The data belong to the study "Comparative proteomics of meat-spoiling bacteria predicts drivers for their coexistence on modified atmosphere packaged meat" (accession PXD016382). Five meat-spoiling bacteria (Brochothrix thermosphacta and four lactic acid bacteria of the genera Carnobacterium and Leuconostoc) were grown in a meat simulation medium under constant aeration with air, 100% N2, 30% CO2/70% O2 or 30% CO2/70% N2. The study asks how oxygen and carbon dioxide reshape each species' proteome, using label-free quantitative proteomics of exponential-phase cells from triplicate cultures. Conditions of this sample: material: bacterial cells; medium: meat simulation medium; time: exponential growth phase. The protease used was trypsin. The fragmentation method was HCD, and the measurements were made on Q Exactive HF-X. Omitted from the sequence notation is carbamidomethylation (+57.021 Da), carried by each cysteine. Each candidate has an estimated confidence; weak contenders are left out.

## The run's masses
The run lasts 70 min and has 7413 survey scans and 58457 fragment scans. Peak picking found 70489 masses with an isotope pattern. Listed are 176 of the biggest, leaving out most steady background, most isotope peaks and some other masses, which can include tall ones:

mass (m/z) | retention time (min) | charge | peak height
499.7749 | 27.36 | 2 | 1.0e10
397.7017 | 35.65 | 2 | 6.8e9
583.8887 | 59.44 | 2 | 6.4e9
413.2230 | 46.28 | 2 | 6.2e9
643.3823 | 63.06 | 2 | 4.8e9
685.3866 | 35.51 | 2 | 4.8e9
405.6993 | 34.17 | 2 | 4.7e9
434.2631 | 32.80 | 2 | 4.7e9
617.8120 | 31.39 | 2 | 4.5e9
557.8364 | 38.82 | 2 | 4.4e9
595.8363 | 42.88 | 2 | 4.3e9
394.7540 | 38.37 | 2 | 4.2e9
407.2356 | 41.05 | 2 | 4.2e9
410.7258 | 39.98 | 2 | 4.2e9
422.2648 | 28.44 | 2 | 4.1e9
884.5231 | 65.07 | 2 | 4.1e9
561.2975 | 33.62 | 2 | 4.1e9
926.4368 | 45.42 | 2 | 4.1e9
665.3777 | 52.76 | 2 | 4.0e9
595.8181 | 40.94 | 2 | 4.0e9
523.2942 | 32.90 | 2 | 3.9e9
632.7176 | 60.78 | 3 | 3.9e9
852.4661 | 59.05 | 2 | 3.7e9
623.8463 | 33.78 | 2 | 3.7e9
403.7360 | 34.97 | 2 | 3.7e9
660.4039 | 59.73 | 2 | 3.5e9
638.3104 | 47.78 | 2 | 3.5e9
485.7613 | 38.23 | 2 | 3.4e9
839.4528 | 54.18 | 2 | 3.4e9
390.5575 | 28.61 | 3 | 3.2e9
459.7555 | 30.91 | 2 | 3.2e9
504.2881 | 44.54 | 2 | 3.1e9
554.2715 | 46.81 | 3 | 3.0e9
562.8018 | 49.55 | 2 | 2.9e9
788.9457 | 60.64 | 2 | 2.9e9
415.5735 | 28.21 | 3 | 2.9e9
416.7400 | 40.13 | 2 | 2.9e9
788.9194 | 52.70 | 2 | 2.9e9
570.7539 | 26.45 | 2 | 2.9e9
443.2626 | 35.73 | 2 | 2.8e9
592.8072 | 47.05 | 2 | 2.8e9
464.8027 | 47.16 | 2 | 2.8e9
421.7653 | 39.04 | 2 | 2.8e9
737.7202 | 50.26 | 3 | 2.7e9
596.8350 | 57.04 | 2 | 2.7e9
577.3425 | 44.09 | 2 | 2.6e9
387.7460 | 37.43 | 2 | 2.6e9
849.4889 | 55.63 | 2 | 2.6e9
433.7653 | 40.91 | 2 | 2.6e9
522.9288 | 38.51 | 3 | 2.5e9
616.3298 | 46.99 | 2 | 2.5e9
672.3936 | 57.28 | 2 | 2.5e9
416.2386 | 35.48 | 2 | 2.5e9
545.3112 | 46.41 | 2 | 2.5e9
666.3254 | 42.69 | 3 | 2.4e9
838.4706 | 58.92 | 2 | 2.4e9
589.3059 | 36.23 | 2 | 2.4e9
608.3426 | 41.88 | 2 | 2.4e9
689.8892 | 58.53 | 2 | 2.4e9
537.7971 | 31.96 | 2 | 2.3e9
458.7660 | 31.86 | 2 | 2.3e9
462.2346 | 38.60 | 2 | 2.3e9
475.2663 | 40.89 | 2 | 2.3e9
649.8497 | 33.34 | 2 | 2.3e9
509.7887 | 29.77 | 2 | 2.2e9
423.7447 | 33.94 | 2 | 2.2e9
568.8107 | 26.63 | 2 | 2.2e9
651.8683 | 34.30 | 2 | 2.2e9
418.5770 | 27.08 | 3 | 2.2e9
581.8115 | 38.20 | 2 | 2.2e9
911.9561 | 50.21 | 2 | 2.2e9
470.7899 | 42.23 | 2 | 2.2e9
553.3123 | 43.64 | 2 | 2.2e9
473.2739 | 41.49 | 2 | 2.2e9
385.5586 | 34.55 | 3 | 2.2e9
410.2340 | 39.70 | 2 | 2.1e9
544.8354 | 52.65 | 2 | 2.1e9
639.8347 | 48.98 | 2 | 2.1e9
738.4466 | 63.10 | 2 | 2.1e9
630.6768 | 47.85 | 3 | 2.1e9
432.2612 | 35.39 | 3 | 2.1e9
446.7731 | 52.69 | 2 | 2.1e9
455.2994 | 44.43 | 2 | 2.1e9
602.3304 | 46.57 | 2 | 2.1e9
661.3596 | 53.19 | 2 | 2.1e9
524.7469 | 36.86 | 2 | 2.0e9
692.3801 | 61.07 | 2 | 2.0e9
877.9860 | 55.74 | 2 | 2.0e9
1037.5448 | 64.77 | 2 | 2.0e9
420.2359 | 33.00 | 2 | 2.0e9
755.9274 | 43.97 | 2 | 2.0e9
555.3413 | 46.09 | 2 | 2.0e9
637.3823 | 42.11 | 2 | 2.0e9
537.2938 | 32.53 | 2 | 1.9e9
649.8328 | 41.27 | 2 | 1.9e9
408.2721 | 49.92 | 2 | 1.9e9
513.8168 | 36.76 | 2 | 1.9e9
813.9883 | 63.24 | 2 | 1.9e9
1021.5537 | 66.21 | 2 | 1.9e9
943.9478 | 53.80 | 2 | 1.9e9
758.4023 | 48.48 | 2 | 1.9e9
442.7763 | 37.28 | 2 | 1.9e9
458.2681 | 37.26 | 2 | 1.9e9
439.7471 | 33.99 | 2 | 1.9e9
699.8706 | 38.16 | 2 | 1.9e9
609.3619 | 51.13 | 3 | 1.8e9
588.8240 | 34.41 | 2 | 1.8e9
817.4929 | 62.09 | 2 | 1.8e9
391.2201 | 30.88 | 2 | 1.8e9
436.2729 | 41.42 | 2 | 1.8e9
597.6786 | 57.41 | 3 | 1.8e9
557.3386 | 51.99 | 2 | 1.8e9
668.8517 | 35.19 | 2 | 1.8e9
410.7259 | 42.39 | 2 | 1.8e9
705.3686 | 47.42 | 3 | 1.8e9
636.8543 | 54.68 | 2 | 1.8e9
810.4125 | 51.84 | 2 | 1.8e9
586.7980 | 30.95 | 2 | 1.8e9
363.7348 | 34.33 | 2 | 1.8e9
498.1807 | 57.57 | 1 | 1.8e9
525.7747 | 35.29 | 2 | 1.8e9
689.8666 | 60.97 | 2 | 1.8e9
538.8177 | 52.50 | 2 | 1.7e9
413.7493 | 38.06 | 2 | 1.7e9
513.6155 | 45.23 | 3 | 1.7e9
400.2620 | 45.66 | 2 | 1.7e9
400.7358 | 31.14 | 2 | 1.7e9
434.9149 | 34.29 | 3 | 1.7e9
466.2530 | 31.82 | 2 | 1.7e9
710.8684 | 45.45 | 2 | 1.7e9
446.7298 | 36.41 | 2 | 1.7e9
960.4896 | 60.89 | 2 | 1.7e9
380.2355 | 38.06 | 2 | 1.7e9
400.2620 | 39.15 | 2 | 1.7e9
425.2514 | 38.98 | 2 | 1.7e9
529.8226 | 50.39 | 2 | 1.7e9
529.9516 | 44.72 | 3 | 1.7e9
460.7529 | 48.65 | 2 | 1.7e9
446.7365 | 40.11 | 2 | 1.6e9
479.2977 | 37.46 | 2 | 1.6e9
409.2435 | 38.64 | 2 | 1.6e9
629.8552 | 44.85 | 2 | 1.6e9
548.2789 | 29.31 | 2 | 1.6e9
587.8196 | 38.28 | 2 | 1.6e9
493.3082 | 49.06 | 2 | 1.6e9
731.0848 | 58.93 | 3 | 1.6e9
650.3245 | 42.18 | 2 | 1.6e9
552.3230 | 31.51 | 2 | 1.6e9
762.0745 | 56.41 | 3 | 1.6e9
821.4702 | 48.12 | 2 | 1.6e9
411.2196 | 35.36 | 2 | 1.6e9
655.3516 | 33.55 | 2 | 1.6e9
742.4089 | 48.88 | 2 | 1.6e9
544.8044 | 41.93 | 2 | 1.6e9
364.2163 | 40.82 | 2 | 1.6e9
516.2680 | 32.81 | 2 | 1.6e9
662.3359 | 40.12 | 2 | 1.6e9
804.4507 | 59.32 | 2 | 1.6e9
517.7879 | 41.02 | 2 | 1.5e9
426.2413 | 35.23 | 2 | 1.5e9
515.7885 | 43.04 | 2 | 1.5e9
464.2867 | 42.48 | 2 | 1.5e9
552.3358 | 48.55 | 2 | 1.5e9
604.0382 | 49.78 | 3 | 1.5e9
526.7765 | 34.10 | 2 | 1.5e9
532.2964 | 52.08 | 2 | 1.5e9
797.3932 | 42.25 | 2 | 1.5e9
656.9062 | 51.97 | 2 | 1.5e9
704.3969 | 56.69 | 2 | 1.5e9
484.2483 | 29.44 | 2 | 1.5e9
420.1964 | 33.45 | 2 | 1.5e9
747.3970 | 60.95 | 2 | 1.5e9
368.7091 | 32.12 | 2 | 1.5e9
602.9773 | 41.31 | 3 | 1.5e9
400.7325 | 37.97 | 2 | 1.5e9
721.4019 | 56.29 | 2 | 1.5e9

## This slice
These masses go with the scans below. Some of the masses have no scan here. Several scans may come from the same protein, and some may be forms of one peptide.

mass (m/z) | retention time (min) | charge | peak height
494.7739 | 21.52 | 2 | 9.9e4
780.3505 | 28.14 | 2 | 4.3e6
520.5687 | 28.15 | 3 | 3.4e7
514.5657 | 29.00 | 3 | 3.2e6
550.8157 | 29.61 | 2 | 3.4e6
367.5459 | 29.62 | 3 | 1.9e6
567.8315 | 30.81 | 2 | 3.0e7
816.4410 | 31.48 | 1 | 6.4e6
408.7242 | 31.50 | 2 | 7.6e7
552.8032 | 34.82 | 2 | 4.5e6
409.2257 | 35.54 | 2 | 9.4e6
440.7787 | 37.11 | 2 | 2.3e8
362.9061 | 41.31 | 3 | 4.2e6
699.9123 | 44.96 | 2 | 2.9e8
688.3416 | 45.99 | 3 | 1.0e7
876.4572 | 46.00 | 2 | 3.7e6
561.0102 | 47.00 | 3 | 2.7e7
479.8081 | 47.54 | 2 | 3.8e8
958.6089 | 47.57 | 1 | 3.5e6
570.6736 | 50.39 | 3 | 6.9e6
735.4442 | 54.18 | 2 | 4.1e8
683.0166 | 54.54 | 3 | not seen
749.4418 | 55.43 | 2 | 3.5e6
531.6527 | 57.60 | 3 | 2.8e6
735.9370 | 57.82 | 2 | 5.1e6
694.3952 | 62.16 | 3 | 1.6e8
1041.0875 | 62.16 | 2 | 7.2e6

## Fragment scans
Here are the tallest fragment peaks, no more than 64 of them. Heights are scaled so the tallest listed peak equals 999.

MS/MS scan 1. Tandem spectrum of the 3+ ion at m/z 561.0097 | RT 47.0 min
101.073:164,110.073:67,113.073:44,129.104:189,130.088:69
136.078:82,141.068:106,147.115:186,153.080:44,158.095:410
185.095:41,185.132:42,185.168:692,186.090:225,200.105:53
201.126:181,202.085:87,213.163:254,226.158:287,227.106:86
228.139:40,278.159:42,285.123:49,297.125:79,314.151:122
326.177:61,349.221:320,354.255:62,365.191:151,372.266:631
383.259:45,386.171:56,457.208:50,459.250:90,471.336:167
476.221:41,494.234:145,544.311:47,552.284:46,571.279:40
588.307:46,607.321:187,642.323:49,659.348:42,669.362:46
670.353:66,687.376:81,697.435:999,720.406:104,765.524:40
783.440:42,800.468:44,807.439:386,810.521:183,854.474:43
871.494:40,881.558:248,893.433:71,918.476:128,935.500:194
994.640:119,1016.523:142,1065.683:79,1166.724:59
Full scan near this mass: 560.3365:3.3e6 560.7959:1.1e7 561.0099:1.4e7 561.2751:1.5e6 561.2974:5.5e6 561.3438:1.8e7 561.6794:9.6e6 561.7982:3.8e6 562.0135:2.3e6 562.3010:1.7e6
Ranked matches:
1. VLNSTTALALPEVPKK, 0.99
Protein: Dihydrolipoyl dehydrogenase (lpdA, A0A1D2LH46)
Identified fragments:
- 129.104: y(1)-H2O
- 130.088: y(1)-NH3
- 147.115: y(1)
- 185.132: internal AL
- 185.168: a(2)
- 202.085: internal NS
- 213.163: b(2)
- 226.158: internal PK
- 227.106: internal PE
- 228.139: internal LN
- 326.177: internal PEV
- 349.221: y(6) 2+
- 354.255: y(3)-H2O
- 372.266: y(3)
- 471.336: y(4)
- 669.362: b(7)-H2O
- 670.353: b(7)-NH3
- 687.376: b(7)
- 697.435: y(6)
- 783.440: b(8)-NH3
- 800.468: b(8)
- 810.521: y(7)
- 854.474: b(9)-NH3
- 871.494: b(9)
- 881.558: y(8)
- 994.640: y(9)
- 1065.683: y(10)
- 1166.724: y(11)
Probable second peptide in the scan: NAQSLLESMK [z=2] - b(2) 186.090, y(2) 278.159, b(3) 314.151, y(3) 365.191, y(4) 494.234, y(5) 607.321, y(6) 720.406, y(7) 807.439, y(8) 935.500

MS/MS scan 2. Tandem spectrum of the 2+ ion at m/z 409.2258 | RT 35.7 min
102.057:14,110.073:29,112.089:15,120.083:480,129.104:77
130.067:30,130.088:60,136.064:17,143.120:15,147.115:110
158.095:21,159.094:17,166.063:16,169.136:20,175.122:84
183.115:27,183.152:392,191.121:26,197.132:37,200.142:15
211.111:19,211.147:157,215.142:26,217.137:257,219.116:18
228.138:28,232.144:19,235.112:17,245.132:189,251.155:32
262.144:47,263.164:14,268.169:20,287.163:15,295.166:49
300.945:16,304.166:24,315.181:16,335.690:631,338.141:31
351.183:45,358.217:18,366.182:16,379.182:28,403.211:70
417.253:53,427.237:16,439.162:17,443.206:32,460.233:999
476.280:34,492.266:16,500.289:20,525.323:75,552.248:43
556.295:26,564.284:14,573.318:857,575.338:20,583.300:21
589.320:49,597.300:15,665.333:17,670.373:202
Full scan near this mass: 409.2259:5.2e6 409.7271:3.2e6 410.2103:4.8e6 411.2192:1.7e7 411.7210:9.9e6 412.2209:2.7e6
Ranked matches:
1. FPLGGNGR, 0.99
Protein: Dihydrolipoyl dehydrogenase (lpdA, A0A1D2LH46)
Identified fragments:
- 112.089: imm R-NH3
- 120.083: imm F
- 158.095: y(1)-NH3
- 175.122: y(1)
- 183.152: internal PL-CO
- 211.147: internal PL
- 217.137: a(2)
- 228.138: internal LGG
- 232.144: y(2)
- 245.132: b(2)
- 268.169: internal PLG
- 287.163: y(6) 2+
- 335.690: y(7) 2+
- 358.217: b(3)
- 403.211: y(4)
- 443.206: y(5)-NH3
- 460.233: y(5)
- 556.295: y(6)-NH3
- 573.318: y(6)
- 670.373: y(7)

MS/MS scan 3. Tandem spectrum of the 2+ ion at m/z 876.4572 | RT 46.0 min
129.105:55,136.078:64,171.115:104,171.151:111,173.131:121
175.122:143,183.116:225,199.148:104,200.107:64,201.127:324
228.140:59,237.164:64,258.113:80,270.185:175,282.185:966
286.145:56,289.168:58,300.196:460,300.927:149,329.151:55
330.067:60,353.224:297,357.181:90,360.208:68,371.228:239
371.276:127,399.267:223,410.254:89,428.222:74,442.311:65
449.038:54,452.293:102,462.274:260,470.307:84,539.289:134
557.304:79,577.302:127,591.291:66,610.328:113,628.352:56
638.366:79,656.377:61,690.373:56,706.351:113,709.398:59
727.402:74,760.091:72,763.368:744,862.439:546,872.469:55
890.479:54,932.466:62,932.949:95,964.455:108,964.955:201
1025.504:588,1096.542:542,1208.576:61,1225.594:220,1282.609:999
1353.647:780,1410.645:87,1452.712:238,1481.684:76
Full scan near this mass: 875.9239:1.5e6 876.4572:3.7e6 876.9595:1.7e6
Ranked matches:
1. VTVVAGEAYVGEDSSIR, 0.99
Protein: Dihydrolipoyl dehydrogenase (lpdA, A0A1D2LH46)
Identified fragments:
- 136.078: imm Y
- 171.115: internal VA
- 171.151: internal VV-CO
- 173.131: a(2)
- 175.122: y(1)
- 183.116: b(2)-H2O
- 199.148: internal VV
- 201.127: b(2)
- 258.113: internal AGE
- 270.185: internal VVA
- 282.185: b(3)-H2O
- 286.145: internal VGE
- 300.196: b(3)
- 329.151: internal AGEA
- 357.181: internal VAGE
- 399.267: b(4)
- 442.311: a(5)
- 452.293: b(5)-H2O
- 462.274: y(4)
- 470.307: b(5)
- 577.302: y(5)
- 638.366: b(7)-H2O
- 656.377: b(7)
- 706.351: y(6)
- 709.398: b(8)-H2O
- 727.402: b(8)
- 763.368: y(7)
- 862.439: y(8)
- 872.469: b(9)-H2O
- 890.479: b(9)
- 1025.504: y(9)
- 1096.542: y(10)
- 1225.594: y(11)
- 1282.609: y(12)
- 1353.647: y(13)
- 1452.712: y(14)

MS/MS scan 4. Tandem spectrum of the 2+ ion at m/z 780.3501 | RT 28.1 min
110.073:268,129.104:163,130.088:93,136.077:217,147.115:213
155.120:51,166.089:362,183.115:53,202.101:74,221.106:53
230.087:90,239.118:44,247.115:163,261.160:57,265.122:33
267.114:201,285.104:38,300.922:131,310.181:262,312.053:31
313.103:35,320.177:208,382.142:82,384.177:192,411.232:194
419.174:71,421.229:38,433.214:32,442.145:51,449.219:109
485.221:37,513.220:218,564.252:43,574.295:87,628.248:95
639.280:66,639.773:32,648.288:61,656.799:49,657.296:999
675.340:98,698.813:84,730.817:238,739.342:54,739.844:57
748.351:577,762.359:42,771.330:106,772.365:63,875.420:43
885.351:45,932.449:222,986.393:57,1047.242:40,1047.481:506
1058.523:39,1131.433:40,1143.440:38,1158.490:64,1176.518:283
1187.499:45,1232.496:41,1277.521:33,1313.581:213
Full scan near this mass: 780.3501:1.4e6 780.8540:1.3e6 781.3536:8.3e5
Ranked matches:
1. VM(ox)HEN(deam)GAETYTYK, 0.99
Protein: Dihydrolipoyl dehydrogenase (lpdA, A0A1D2LH46)
Identified fragments:
- 110.073: imm H
- 129.104: y(1)-H2O
- 130.088: y(1)-NH3
- 136.077: imm Y
- 147.115: y(1)
- 183.115: b(2)-CH4SO
- 239.118: internal HE-CO
- 247.115: b(2)
- 265.122: internal TY
- 267.114: internal HE
- 285.104: internal M(ox)H
- 310.181: y(2)
- 320.177: b(3)-CH4SO
- 382.142: internal HEN(deam)
- 384.177: b(3)
- 411.232: y(3)
- 449.219: b(4)-CH4SO
- 485.221: a(4)
- 513.220: b(4)
- 564.252: b(5)-CH4SO
- 574.295: y(4)
- 628.248: b(5)
- 648.288: y(11)-H2O 2+
- 657.296: y(11) 2+
- 675.340: y(5)
- 698.813: y(12)-CH4SO 2+
- 730.817: y(12) 2+
- 748.351: parent-CH4SO 2+
- 771.330: parent-H2O 2+
- 875.420: y(7)
- 885.351: b(8)
- 932.449: y(8)
- 986.393: b(9)
- 1047.481: y(9)
- 1176.518: y(10)
- 1232.496: b(11)-H2O
- 1313.581: y(11)

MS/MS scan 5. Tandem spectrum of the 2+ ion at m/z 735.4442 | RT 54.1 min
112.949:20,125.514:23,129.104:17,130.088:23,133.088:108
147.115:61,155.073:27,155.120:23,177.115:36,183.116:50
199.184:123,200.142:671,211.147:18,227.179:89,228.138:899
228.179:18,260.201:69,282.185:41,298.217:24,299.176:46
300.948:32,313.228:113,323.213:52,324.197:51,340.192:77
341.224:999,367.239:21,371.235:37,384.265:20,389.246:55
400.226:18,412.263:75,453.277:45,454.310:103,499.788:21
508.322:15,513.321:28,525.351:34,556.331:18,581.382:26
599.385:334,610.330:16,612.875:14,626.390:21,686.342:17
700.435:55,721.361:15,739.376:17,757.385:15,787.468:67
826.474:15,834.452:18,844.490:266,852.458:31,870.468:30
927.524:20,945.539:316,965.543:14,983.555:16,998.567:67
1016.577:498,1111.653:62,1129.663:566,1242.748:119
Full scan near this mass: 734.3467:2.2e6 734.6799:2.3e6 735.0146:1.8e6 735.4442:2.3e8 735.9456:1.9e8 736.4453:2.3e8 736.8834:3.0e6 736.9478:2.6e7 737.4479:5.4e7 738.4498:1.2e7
Ranked matches:
1. NLIIATGSTPIEIK, 0.99
Protein: Dihydrolipoyl dehydrogenase (lpdA, A0A1D2LH46)
Identified fragments:
- 129.104: y(1)-H2O
- 130.088: y(1)-NH3
- 147.115: y(1)
- 199.184: internal LI-CO
- 200.142: a(2)
- 211.147: internal PI
- 227.179: internal LI
- 228.138: b(2)
- 260.201: y(2)
- 298.217: internal IIA
- 313.228: a(3)
- 323.213: b(3)-H2O
- 324.197: b(3)-NH3
- 340.192: internal PIE
- 341.224: b(3)
- 371.235: y(3)-H2O
- 389.246: y(3)
- 453.277: internal PIEI
- 454.310: b(4)
- 499.788: y(10)-H2O 2+
- 508.322: b(5)-NH3
- 525.351: b(5)
- 556.331: y(11)-H2O 2+
- 599.385: y(5)
- 612.875: y(12)-H2O 2+
- 700.435: y(6)
- 787.468: y(7)
- 826.474: y(8)-H2O
- 844.490: y(8)
- 927.524: y(9)-H2O
- 945.539: y(9)
- 998.567: y(10)-H2O
- 1016.577: y(10)
- 1111.653: y(11)-H2O
- 1129.663: y(11)
- 1242.748: y(12)

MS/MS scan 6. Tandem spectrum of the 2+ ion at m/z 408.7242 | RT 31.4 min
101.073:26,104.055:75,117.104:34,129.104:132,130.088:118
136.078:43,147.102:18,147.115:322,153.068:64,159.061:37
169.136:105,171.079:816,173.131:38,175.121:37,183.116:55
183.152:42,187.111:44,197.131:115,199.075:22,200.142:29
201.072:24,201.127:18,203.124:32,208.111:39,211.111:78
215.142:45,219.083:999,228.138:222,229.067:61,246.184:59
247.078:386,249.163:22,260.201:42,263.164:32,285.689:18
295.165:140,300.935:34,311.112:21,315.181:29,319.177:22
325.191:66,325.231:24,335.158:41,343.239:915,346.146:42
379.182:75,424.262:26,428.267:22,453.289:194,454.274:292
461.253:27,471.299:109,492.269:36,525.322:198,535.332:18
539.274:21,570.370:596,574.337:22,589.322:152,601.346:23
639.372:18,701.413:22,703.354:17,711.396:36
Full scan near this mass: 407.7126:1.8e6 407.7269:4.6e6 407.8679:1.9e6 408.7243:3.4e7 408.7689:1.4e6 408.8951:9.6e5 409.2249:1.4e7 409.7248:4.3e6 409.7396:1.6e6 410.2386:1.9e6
Ranked matches:
1. DMVQPVK, 0.99
Protein: Dihydrolipoyl dehydrogenase (lpdA, A0A1D2LH46)
Identified fragments:
- 101.073: imm Q
- 104.055: imm M
- 129.104: y(1)-H2O
- 130.088: y(1)-NH3
- 147.115: y(1)
- 169.136: internal PV-CO
- 197.131: internal PV
- 219.083: a(2)
- 229.067: b(2)-H2O
- 246.184: y(2)
- 247.078: b(2)
- 285.689: y(5) 2+
- 325.231: y(3)-H2O
- 343.239: y(3)
- 346.146: b(3)
- 424.262: internal VQPV
- 453.289: y(4)-H2O
- 454.274: y(4)-NH3
- 471.299: y(4)
- 570.370: y(5)
- 701.413: y(6)
Probable second peptide in the scan: INPIGM(ox)R [z=2] - y(1) 175.121, b(2) 228.138, b(3) 325.191, y(3) 379.182, y(4) 492.269, y(5) 589.322

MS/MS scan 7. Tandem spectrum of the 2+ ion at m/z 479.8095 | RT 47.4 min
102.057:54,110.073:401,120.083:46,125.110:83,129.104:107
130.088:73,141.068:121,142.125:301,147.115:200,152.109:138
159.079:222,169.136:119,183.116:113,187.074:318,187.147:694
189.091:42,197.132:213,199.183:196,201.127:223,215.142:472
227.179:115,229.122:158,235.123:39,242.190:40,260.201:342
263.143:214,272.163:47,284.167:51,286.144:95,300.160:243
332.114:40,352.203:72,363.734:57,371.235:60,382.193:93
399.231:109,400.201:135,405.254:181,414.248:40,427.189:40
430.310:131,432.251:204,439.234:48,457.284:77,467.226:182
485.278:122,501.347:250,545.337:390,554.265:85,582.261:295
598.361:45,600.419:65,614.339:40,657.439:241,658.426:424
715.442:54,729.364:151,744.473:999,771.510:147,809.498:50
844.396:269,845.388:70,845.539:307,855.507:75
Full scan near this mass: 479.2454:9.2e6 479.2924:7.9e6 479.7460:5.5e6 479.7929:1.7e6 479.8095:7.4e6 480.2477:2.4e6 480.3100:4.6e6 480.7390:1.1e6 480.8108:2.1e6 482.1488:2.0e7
Ranked matches:
1. LTSGVAGLLK, 0.99
Protein: Dihydrolipoyl dehydrogenase (lpdA, A0A1D2LH46)
Identified fragments:
- 129.104: y(1)-H2O
- 130.088: y(1)-NH3
- 147.115: y(1)
- 187.147: a(2)
- 197.132: b(2)-H2O
- 215.142: b(2)
- 242.190: y(2)-H2O
- 260.201: y(2)
- 284.167: b(3)-H2O
- 363.734: y(8)-H2O 2+
- 430.310: y(4)
- 501.347: y(5)
- 600.419: y(6)
- 657.439: y(7)
- 744.473: y(8)
Probable second peptide in the scan: GEIIIGDIK [z=2] - b(2) 187.074, b(3) 300.160, y(4) 432.251, y(5) 545.337, y(6) 658.426, y(7) 771.510

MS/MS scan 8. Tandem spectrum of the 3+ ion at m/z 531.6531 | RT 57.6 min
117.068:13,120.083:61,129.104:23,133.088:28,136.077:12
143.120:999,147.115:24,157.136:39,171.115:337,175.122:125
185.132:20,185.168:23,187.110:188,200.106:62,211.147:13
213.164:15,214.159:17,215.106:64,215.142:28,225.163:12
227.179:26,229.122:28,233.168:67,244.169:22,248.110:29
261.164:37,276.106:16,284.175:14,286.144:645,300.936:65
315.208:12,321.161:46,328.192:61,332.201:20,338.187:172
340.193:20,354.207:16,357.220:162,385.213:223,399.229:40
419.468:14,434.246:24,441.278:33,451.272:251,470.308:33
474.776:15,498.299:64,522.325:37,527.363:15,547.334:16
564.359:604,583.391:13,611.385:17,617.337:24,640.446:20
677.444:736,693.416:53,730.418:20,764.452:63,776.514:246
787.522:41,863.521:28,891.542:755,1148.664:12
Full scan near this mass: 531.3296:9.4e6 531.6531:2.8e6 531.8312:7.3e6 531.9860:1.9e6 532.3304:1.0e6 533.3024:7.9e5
Ranked matches:
1. IFAIGDIVAGAPLAHK, 0.90
Protein: Dihydrolipoyl dehydrogenase (lpdA, A0A1D2LH46)
Identified fragments:
- 120.083: imm F
- 129.104: y(1)-H2O
- 147.115: y(1)
- 233.168: a(2)
- 261.164: b(2)
- 284.175: y(2)
- 332.201: b(3)
- 338.187: y(3)-NH3
- 451.272: y(4)-NH3
- 617.337: b(6)
- 693.416: y(7)
- 730.418: b(7)
- 764.452: y(8)
- 863.521: y(9)
- 1148.664: y(12)

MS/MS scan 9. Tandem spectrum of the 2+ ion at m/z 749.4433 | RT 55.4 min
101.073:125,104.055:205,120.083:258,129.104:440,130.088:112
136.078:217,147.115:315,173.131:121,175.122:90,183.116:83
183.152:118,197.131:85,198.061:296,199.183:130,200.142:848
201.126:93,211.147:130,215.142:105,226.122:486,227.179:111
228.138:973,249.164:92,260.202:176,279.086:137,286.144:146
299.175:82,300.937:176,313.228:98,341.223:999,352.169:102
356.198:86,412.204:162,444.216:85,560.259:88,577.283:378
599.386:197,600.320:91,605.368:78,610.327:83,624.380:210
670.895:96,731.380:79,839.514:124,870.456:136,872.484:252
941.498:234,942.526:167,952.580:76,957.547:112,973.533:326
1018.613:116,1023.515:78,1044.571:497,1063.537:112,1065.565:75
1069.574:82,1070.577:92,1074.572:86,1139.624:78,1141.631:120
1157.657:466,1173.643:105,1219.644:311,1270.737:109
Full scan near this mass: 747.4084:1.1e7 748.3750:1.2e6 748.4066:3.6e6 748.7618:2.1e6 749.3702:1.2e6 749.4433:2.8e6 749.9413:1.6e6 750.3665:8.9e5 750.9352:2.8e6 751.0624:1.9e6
Relative to scan 5, the neutral mass is about 28.00 Da heavier. Recurring here: that scan's b(2), b(3), y(1), y(2) and y(5). Moved by the same mass: that scan's y(8) to 872.484, y(9) to 973.533, y(10) to 1044.571, y(11) to 1157.657, y(12) to 1270.737.
Ranked matches:
1. NLIIATGS(fo)TPIEIK, 0.60
2. NLIIATGST(fo)PIEIK, 0.25
Localization is not certain.
Protein: Dihydrolipoyl dehydrogenase (lpdA, A0A1D2LH46)
Identified fragments, assuming the first:
- 129.104: y(1)-H2O
- 130.088: y(1)-NH3
- 147.115: y(1)
- 183.152: internal PI-CO
- 199.183: internal LI-CO
- 200.142: a(2)
- 211.147: internal PI
- 227.179: internal LI
- 228.138: b(2)
- 260.202: y(2)
- 313.228: a(3)
- 341.223: b(3)
- 599.386: y(5)
- 872.484: y(8)
- 973.533: y(9)
- 1044.571: y(10)
- 1157.657: y(11)
- 1270.737: y(12)

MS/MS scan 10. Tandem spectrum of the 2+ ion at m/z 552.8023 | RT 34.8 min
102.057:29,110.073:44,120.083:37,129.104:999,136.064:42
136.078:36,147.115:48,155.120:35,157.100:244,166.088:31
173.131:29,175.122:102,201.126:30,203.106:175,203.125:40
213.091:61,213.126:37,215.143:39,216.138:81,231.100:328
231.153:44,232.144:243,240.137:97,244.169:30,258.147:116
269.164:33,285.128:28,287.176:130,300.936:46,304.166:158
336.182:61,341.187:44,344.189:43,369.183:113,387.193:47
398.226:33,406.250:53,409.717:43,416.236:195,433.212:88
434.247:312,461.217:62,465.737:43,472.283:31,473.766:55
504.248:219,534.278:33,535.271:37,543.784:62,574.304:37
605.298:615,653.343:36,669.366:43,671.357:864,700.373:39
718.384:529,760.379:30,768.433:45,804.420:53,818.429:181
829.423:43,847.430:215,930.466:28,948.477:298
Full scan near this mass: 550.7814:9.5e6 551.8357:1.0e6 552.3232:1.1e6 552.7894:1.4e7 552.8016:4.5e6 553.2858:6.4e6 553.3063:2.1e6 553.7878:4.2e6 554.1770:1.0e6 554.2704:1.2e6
Ranked matches:
1. ASKFPLGGN(deam)GR, 0.95
Protein: Dihydrolipoyl dehydrogenase (lpdA, A0A1D2LH46)
Identified fragments:
- 120.083: imm F
- 175.122: y(1)
- 232.144: y(2)
- 269.164: b(3)-H2O
- 287.176: b(3)
- 336.182: y(7) 2+
- 406.250: a(4)
- 409.717: y(8) 2+
- 416.236: b(4)-H2O
- 434.247: b(4)
- 461.217: y(5)
- 473.766: y(9) 2+
- 574.304: y(6)
- 671.357: y(7)
- 818.429: y(8)

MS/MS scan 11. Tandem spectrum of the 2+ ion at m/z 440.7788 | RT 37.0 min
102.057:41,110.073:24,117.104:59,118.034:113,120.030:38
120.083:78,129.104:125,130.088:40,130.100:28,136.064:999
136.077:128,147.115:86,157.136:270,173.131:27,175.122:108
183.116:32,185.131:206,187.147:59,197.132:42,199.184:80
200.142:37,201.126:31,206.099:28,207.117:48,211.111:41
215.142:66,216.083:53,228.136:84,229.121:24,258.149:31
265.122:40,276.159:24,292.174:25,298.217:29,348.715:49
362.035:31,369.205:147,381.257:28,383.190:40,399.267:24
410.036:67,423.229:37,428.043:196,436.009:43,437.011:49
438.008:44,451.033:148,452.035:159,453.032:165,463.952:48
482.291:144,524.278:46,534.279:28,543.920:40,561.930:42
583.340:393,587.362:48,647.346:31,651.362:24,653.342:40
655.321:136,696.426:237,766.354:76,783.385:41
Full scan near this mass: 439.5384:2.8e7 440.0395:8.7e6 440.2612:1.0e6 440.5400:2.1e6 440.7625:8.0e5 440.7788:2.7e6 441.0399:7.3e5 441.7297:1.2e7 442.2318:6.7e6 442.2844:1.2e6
Ranked matches:
1. ALITIGHR, 0.98
Protein: Dihydrolipoyl dehydrogenase (lpdA, A0A1D2LH46)
Identified fragments:
- 110.073: imm H
- 157.136: a(2)
- 175.122: y(1)
- 185.131: b(2)
- 292.174: y(5) 2+
- 298.217: b(3)
- 348.715: y(6) 2+
- 369.205: y(3)
- 381.257: b(4)-H2O
- 399.267: b(4)
- 482.291: y(4)
- 583.340: y(5)
- 696.426: y(6)
Probable second peptide in the scan: VQMTFEK [z=2] - y(1) 147.115, b(2) 228.136, y(2) 276.159, y(3) 423.229, y(4) 524.278, y(5) 655.321, y(6) 783.385

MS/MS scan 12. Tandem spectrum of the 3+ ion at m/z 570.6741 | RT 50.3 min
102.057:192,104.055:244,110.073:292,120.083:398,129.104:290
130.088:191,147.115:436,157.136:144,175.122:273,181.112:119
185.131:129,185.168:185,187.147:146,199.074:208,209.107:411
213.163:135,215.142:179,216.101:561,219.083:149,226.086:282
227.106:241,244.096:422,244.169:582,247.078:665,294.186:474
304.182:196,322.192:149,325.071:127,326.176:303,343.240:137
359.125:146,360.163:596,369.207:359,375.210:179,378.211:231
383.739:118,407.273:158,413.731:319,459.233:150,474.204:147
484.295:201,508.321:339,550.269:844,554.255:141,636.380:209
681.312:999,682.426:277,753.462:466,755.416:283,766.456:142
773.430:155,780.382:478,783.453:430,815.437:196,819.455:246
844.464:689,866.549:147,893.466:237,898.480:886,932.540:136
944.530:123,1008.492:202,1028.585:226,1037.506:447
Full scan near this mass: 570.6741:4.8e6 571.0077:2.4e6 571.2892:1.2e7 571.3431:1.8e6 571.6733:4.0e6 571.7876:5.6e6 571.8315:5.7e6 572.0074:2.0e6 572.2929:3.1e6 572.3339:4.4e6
Ranked matches:
1. RVLN(deam)STTALALPEVPK, 0.95
Protein: Dihydrolipoyl dehydrogenase (lpdA, A0A1D2LH46)
Identified fragments:
- 102.057: imm E
- 120.083: b(2)-NH3 2+
- 129.104: y(1)-H2O
- 130.088: y(1)-NH3
- 147.115: y(1)
- 244.169: y(2)
- 326.176: internal PEV
- 343.240: y(3)
- 378.211: b(7)-H2O 2+
- 413.731: b(8)-H2O 2+
- 484.295: b(4)
- 682.426: y(6)
- 753.462: y(7)
- 755.416: b(7)-H2O
- 773.430: b(7)
- 844.464: b(8)
- 866.549: y(8)
- 1028.585: b(10)

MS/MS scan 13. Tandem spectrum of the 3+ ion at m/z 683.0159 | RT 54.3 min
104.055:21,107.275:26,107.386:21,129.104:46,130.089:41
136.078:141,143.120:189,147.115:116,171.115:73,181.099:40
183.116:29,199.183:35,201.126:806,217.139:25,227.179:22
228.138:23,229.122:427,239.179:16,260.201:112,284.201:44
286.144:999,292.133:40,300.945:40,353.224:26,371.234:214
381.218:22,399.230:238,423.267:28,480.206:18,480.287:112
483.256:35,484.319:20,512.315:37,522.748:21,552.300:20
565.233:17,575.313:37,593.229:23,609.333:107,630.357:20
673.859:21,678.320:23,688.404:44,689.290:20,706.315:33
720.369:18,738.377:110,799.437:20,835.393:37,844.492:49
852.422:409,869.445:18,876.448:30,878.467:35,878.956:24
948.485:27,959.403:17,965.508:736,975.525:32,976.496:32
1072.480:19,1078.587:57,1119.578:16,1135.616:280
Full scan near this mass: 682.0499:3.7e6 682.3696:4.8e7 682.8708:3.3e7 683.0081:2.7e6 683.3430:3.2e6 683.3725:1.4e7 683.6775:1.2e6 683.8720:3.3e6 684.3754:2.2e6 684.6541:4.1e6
Ranked matches:
1. YQEAQHSDIMGVLAEDIK, 0.90
Protein: Dihydrolipoyl dehydrogenase (lpdA, A0A1D2LH46)
Identified fragments:
- 104.055: imm M
- 129.104: y(1)-H2O
- 130.089: y(1)-NH3
- 136.078: imm Y
- 147.115: y(1)
- 260.201: y(2)
- 292.133: b(2)
- 480.206: b(8) 2+
- 575.313: y(5)
- 688.404: y(6)
- 844.492: y(8)
- 869.445: y(16)-H2O 2+
- 959.403: b(8)
- 975.525: y(9)
- 1072.480: b(9)
Probable second peptide in the scan: DLGILNEEGYIK [z=2] - b(2) 229.122, b(3) 286.144, b(4) 399.230, y(3) 423.267, y(4) 480.287, b(5) 512.315, y(5) 609.333, y(6) 738.377, y(7) 852.422, y(8) 965.508, y(9) 1078.587, y(10) 1135.616

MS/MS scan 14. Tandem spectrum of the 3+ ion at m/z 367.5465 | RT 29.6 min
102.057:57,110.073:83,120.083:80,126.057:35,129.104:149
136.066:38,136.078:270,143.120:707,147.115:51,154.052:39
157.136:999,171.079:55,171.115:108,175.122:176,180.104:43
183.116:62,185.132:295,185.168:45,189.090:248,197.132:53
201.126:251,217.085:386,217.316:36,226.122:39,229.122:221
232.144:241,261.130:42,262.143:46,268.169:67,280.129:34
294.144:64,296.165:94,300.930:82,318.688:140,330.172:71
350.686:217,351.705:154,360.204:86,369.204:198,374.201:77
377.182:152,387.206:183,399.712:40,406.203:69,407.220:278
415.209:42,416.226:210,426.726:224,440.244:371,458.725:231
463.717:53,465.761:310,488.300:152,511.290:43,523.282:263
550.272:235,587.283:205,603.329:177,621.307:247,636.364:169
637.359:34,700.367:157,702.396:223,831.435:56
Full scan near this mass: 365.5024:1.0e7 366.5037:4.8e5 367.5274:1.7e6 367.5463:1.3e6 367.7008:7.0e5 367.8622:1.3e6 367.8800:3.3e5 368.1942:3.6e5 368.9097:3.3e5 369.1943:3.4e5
Ranked matches:
1. GLVEVDKQGR, 0.99
Protein: Dihydrolipoyl dehydrogenase (lpdA, A0A1D2LH46)
Identified fragments:
- 102.057: imm E
- 143.120: a(2)
- 171.115: b(2)
- 175.122: y(1)
- 232.144: y(2)
- 351.705: y(6) 2+
- 360.204: y(3)
- 407.220: y(7)-H2O 2+
- 416.226: y(7) 2+
- 465.761: y(8) 2+
- 488.300: y(4)
- 603.329: y(5)
- 702.396: y(6)

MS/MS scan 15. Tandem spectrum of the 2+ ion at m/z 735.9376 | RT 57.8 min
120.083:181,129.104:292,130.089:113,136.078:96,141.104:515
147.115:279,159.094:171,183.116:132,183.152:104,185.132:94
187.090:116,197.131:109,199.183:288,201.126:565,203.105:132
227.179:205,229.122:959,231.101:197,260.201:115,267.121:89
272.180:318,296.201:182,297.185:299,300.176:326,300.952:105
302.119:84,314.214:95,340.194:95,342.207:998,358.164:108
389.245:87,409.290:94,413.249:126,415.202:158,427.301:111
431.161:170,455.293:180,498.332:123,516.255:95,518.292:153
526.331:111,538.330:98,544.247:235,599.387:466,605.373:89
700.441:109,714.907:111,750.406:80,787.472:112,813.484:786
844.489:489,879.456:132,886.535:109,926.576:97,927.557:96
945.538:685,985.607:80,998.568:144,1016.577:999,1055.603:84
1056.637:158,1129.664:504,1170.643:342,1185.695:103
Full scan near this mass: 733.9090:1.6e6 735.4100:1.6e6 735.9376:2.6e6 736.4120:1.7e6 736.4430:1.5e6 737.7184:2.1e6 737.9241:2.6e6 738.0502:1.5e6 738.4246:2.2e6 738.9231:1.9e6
Compared with scan 5, the neutral mass is about 0.99 Da heavier. The peaks in common include that scan's y(2), y(3), y(5), y(7), y(8), y(9), y(10) and y(11). Moved by the same mass: scan 5's b(2) to 229.122, b(3) to 342.207, b(4) to 455.293, b(5) to 526.331.
Ranked matches:
1. N(deam)LIIATGSTPIEIK, 0.98
Protein: Dihydrolipoyl dehydrogenase (lpdA, A0A1D2LH46)
Identified fragments:
- 129.104: y(1)-H2O
- 130.089: y(1)-NH3
- 147.115: y(1)
- 185.132: internal IA
- 199.183: internal LI-CO
- 201.126: a(2)
- 227.179: internal LI
- 229.122: b(2)
- 260.201: y(2)
- 314.214: a(3)
- 340.194: internal PIE
- 342.207: b(3)
- 389.245: y(3)
- 427.301: a(4)
- 455.293: b(4)
- 498.332: a(5)
- 526.331: b(5)
- 599.387: y(5)
- 787.472: y(7)
- 844.489: y(8)
- 945.538: y(9)
- 998.568: y(10)-H2O
- 1016.577: y(10)
- 1129.664: y(11)

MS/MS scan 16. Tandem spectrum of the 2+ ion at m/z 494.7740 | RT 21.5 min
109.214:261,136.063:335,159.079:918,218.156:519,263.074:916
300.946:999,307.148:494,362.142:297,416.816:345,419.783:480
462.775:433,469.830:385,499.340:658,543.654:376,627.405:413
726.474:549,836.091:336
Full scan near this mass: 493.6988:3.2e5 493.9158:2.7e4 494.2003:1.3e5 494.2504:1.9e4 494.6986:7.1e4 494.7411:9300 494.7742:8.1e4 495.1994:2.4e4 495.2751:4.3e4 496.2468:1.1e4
Ranked matches:
1. DM(ox)VQPVKR, 0.90
Protein: Dihydrolipoyl dehydrogenase (lpdA, A0A1D2LH46)
Identified fragments:
- 263.074: b(2)
- 362.142: b(3)
- 462.775: parent-CH4SO 2+
- 499.340: y(4)
- 627.405: y(5)
- 726.474: y(6)

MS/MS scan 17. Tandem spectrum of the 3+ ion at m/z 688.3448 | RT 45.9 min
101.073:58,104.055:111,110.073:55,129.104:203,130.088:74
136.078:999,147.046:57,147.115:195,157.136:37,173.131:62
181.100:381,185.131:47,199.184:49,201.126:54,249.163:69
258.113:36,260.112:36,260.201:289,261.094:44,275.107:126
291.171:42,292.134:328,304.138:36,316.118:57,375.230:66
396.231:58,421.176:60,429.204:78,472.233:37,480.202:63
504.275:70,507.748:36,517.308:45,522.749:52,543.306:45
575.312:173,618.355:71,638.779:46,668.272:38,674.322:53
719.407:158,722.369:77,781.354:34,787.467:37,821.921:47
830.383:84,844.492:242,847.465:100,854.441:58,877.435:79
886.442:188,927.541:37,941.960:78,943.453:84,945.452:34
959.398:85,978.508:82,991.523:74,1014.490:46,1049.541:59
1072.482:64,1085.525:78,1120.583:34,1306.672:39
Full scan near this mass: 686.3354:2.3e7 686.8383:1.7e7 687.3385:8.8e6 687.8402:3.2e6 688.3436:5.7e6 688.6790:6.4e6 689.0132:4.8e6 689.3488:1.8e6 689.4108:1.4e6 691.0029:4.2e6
Against scan 13, the neutral mass is about 15.99 Da heavier. Recurring here: scan 13's b(2), b(8), b(8) 2+, b(9), y(1), y(2), y(5) and y(8). Moved by the same mass: scan 13's y(9) to 991.523.
Ranked matches:
1. YQEAQHSDIM(ox)GVLAEDIK, 0.90
Protein: Dihydrolipoyl dehydrogenase (lpdA, A0A1D2LH46)
Identified fragments:
- 101.073: imm Q
- 104.055: imm M
- 110.073: imm H
- 129.104: y(1)-H2O
- 130.088: y(1)-NH3
- 136.078: imm Y
- 147.115: y(1)
- 157.136: internal LA-CO
- 185.131: internal LA
- 258.113: internal QE
- 260.201: y(2)
- 275.107: b(2)-NH3
- 292.134: b(2)
- 304.138: internal M(ox)GV
- 316.118: internal AED
- 375.230: y(3)
- 421.176: b(3)
- 429.204: internal LAED
- 480.202: b(8) 2+
- 504.275: y(4)
- 575.312: y(5)
- 638.779: b(11) 2+
- 722.369: y(13) 2+
- 787.467: y(7)
- 821.921: y(15) 2+
- 844.492: y(8)
- 854.441: y(16)-CH4SO 2+
- 877.435: y(16)-H2O 2+
- 886.442: y(16) 2+
- 941.960: y(17)-NH3 2+
- 959.398: b(8)
- 991.523: y(9)
- 1072.482: b(9)
- 1306.672: y(12)

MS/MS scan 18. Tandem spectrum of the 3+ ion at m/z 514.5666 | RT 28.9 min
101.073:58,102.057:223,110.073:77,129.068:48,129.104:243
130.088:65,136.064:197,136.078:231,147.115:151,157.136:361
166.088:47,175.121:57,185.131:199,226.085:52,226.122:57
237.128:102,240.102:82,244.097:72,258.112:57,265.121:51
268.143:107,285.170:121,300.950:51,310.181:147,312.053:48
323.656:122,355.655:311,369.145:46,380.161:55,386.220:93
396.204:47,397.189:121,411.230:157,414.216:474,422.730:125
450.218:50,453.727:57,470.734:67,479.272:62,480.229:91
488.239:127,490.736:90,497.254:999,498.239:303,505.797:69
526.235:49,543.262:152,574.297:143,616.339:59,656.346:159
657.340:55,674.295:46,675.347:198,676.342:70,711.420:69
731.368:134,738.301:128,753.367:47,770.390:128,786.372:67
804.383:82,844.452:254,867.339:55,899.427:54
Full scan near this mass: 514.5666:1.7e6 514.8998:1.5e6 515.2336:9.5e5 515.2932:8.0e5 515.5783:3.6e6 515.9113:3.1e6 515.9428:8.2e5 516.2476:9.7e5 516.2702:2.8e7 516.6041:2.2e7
Relative to scan 4, this peptide measures about 18.01 Da lighter. Recurring here: that scan's y(1), y(2), y(3), y(4) and y(5). Moved by the same mass: that scan's b(8) to 867.339.
Ranked matches:
1. VM(ox)HEN(-nh3)GAETYTYK, 0.65
2. VMH(ox)EN(-nh3)GAETYTYK, 0.05
Localization is not certain.
Protein: Dihydrolipoyl dehydrogenase (lpdA, A0A1D2LH46), if the peptide is right
Identified fragments, assuming the first:
- 102.057: imm E
- 110.073: imm H
- 129.104: y(1)-H2O
- 130.088: y(1)-NH3
- 136.078: imm Y
- 147.115: y(1)
- 310.181: y(2)
- 411.230: y(3)
- 574.297: y(4)
- 657.340: y(5)-H2O
- 675.347: y(5)
- 738.301: b(7)
- 786.372: y(6)-H2O
- 804.383: y(6)
- 867.339: b(8)

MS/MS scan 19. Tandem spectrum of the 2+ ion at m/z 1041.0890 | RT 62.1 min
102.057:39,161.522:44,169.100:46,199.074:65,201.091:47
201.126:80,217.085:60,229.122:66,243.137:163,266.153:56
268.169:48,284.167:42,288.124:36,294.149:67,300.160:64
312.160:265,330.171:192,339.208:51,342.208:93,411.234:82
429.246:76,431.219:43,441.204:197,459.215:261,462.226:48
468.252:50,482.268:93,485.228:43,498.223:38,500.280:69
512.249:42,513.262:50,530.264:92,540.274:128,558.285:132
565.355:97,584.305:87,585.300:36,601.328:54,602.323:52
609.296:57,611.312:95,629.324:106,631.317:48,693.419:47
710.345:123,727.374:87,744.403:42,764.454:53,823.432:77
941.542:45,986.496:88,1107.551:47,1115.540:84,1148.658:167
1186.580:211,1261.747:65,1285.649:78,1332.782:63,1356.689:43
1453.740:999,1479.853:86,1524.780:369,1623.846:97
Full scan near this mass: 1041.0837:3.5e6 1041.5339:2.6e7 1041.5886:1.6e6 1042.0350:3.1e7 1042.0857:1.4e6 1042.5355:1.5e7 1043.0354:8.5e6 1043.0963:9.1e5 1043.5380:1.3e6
Compared with scan 8, the neutral mass is about 488.23 Da heavier. Recurring here: scan 8's y(7), y(8) and y(12).
Ranked matches:
1. TSVSNIFAIGDIVAGAPLAHK, 0.90
Protein: Dihydrolipoyl dehydrogenase (lpdA, A0A1D2LH46)
Identified fragments:
- 565.355: y(5)
- 585.300: b(6)-NH3
- 602.323: b(6)
- 693.419: y(7)
- 764.454: y(8)
- 1148.658: y(12)
- 1261.747: y(13)
- 1332.782: y(14)
- 1479.853: y(15)
Probable second peptide in the scan: ESLEVAPAVAEYLTFDAEK [z=2] - b(2) 217.085, b(3) 330.171, b(4) 459.215, y(4) 462.226, b(5) 558.285, y(5) 609.296, b(6) 629.324, y(6) 710.345, y(7) 823.432, y(8) 986.496, y(9) 1115.540, y(10) 1186.580, y(11) 1285.649, y(12) 1356.689, y(13) 1453.740, y(14) 1524.780, y(15) 1623.846

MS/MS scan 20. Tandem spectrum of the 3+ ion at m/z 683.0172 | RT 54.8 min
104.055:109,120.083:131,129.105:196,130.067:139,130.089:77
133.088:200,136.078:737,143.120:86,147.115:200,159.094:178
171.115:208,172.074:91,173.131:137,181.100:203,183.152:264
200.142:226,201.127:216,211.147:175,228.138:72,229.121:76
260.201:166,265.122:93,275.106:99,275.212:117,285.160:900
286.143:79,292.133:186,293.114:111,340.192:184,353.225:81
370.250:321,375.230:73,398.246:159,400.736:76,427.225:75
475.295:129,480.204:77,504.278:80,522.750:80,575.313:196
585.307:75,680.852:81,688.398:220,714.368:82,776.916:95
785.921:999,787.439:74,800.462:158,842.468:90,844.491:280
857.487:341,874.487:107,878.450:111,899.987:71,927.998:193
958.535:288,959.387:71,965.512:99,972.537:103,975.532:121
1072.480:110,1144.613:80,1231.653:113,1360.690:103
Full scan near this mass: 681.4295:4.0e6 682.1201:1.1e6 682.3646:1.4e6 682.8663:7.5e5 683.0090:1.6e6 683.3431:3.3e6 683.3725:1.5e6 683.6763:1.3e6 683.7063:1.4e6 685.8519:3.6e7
Same precursor as scan 13 and at about the same time. Recurring here: that scan's b(8) 2+, b(9), y(1), y(2), y(5), y(6), y(8) and y(9).
Ranked matches:
1. YQEAQHSDIMGVLAEDIK, 0.90
Protein: Dihydrolipoyl dehydrogenase (lpdA, A0A1D2LH46)
Identified fragments:
- 104.055: imm M
- 129.105: y(1)-H2O
- 130.089: y(1)-NH3
- 136.078: imm Y
- 147.115: y(1)
- 260.201: y(2)
- 275.106: b(2)-NH3
- 292.133: b(2)
- 375.230: y(3)
- 480.204: b(8) 2+
- 504.278: y(4)
- 575.313: y(5)
- 688.398: y(6)
- 714.368: y(13) 2+
- 844.491: y(8)
- 878.450: y(16) 2+
- 975.532: y(9)
- 1072.480: b(9)

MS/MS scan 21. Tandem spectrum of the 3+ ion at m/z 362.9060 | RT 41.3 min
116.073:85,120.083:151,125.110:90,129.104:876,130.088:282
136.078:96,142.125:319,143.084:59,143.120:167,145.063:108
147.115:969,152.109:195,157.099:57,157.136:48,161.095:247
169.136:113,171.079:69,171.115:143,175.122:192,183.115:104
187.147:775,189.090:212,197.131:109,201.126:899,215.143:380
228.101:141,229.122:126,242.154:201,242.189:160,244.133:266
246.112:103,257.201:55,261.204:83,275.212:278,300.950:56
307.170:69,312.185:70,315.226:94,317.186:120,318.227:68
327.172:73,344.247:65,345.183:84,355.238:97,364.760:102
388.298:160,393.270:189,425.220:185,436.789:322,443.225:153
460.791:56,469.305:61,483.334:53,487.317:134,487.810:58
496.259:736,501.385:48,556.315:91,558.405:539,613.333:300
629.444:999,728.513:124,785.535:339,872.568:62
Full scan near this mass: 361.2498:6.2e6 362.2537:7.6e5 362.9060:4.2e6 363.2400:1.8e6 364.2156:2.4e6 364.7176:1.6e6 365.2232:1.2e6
Relative to scan 7, this peptide measures about 128.09 Da heavier. Recurring here: scan 7's b(2) and y(1). Shifted by that mass: scan 7's y(2) to 388.298 (y(3) here), y(4) to 558.405 (y(5) here), y(5) to 629.444 (y(6) here), y(6) to 728.513 (y(7) here), y(7) to 785.535 (y(8) here).
Ranked matches:
1. LTSGVAGLLKK, 0.99
Protein: Dihydrolipoyl dehydrogenase (lpdA, A0A1D2LH46)
Identified fragments:
- 129.104: y(1)-H2O
- 130.088: y(1)-NH3
- 143.120: internal VA-CO
- 145.063: internal SG
- 147.115: y(1)
- 157.099: internal GV
- 161.095: internal TS-CO
- 171.079: internal TS-H2O
- 171.115: internal VA
- 187.147: a(2)
- 189.090: internal TS
- 197.131: b(2)-H2O
- 215.143: b(2)
- 228.101: internal TSG-H2O
- 242.154: internal AGL
- 242.189: internal LK
- 244.133: internal SGV
- 246.112: internal TSG
- 257.201: y(2)-H2O
- 275.212: y(2)
- 315.226: y(6) 2+
- 345.183: internal TSGV
- 355.238: internal AGLL
- 364.760: y(7) 2+
- 388.298: y(3)
- 393.270: y(8) 2+
- 436.789: y(9) 2+
- 487.317: y(10) 2+
- 501.385: y(4)
- 558.405: y(5)
- 629.444: y(6)
- 728.513: y(7)
- 785.535: y(8)
- 872.568: y(9)

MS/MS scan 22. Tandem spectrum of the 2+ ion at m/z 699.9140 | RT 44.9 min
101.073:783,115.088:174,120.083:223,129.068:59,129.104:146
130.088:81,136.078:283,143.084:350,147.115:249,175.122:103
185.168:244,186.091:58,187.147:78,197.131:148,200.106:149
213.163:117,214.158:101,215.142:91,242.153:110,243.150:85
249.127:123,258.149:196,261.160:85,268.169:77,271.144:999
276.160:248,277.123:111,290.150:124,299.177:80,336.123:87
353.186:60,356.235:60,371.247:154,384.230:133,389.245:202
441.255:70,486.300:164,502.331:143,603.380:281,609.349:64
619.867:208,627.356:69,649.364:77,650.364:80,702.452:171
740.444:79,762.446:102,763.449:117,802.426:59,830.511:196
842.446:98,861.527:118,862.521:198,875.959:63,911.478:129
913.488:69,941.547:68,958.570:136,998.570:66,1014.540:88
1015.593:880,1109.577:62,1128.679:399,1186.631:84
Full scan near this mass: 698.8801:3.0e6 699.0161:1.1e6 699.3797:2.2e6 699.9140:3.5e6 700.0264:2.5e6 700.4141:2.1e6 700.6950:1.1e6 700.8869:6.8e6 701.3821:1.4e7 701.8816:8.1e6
Ranked matches:
1. AAQLGQQVTLIEK, 0.99
Protein: Dihydrolipoyl dehydrogenase (lpdA, A0A1D2LH46)
Identified fragments:
- 101.073: imm Q
- 115.088: a(2)
- 129.104: y(1)-H2O
- 130.088: y(1)-NH3
- 143.084: b(2)
- 147.115: y(1)
- 186.091: internal GQ
- 187.147: internal TL-CO
- 197.131: internal TL-H2O
- 200.106: internal AQ
- 214.158: internal QL-CO
- 215.142: internal TL
- 242.153: internal QL
- 243.150: a(3)
- 258.149: y(2)-H2O
- 271.144: b(3)
- 276.160: y(2)
- 299.177: internal QLG
- 356.235: a(4)
- 384.230: b(4)
- 389.245: y(3)
- 441.255: b(5)
- 502.331: y(4)
- 603.380: y(5)
- 619.867: y(11)-H2O 2+
- 702.452: y(6)
- 830.511: y(7)
- 941.547: y(8)-NH3
- 958.570: y(8)
- 998.570: y(9)-NH3
- 1015.593: y(9)
- 1128.679: y(10)

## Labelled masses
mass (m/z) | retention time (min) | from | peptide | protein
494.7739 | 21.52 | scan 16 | DM(ox)VQPVKR | lpdA
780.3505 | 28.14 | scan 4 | VM(ox)HEN(deam)GAETYTYK | lpdA
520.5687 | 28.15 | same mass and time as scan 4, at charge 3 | VM(ox)HEN(deam)GAETYTYK | lpdA
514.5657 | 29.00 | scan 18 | VM(ox)HEN(-nh3)GAETYTYK (uncertain) | lpdA, if the peptide is right
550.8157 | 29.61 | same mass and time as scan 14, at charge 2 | GLVEVDKQGR | lpdA
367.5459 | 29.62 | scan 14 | GLVEVDKQGR | lpdA
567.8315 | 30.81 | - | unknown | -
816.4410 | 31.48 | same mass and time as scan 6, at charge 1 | DMVQPVK | lpdA
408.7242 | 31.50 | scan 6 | DMVQPVK | lpdA
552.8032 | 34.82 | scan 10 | ASKFPLGGN(deam)GR | lpdA
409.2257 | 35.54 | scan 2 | FPLGGNGR | lpdA
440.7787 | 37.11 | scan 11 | ALITIGHR | lpdA
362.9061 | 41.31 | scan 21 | LTSGVAGLLKK | lpdA
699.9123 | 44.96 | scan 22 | AAQLGQQVTLIEK | lpdA
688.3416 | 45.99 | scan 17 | YQEAQHSDIM(ox)GVLAEDIK | lpdA
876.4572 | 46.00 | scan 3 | VTVVAGEAYVGEDSSIR | lpdA
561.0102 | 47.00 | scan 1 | VLNSTTALALPEVPKK | lpdA
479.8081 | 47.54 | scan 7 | LTSGVAGLLK | lpdA
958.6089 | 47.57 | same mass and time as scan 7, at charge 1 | LTSGVAGLLK | lpdA
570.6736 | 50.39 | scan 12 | RVLN(deam)STTALALPEVPK | lpdA
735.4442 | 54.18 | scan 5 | NLIIATGSTPIEIK | lpdA
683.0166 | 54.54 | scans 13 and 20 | YQEAQHSDIMGVLAEDIK | lpdA
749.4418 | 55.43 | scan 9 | NLIIATGS(fo)TPIEIK (site uncertain) | lpdA
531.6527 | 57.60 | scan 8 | IFAIGDIVAGAPLAHK | lpdA
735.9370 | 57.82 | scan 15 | N(deam)LIIATGSTPIEIK | lpdA
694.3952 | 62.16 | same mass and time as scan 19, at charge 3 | TSVSNIFAIGDIVAGAPLAHK | lpdA
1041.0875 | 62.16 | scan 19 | TSVSNIFAIGDIVAGAPLAHK | lpdA

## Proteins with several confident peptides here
- Scans 1, 2, 3, 4, 5, 6, 7, 8, 9, 10, 11, 12, 13, 14, 15, 16, 17, 19, 20, 21 and 22: 17 peptides of Dihydrolipoyl dehydrogenase (lpdA, A0A1D2LH46). These scans cover residues 28-40, 57-82, 99-109, 112-155, 162-178, 218-225, 294-324 and 377-387 of its 467 residues. Scan 18 may belong here too.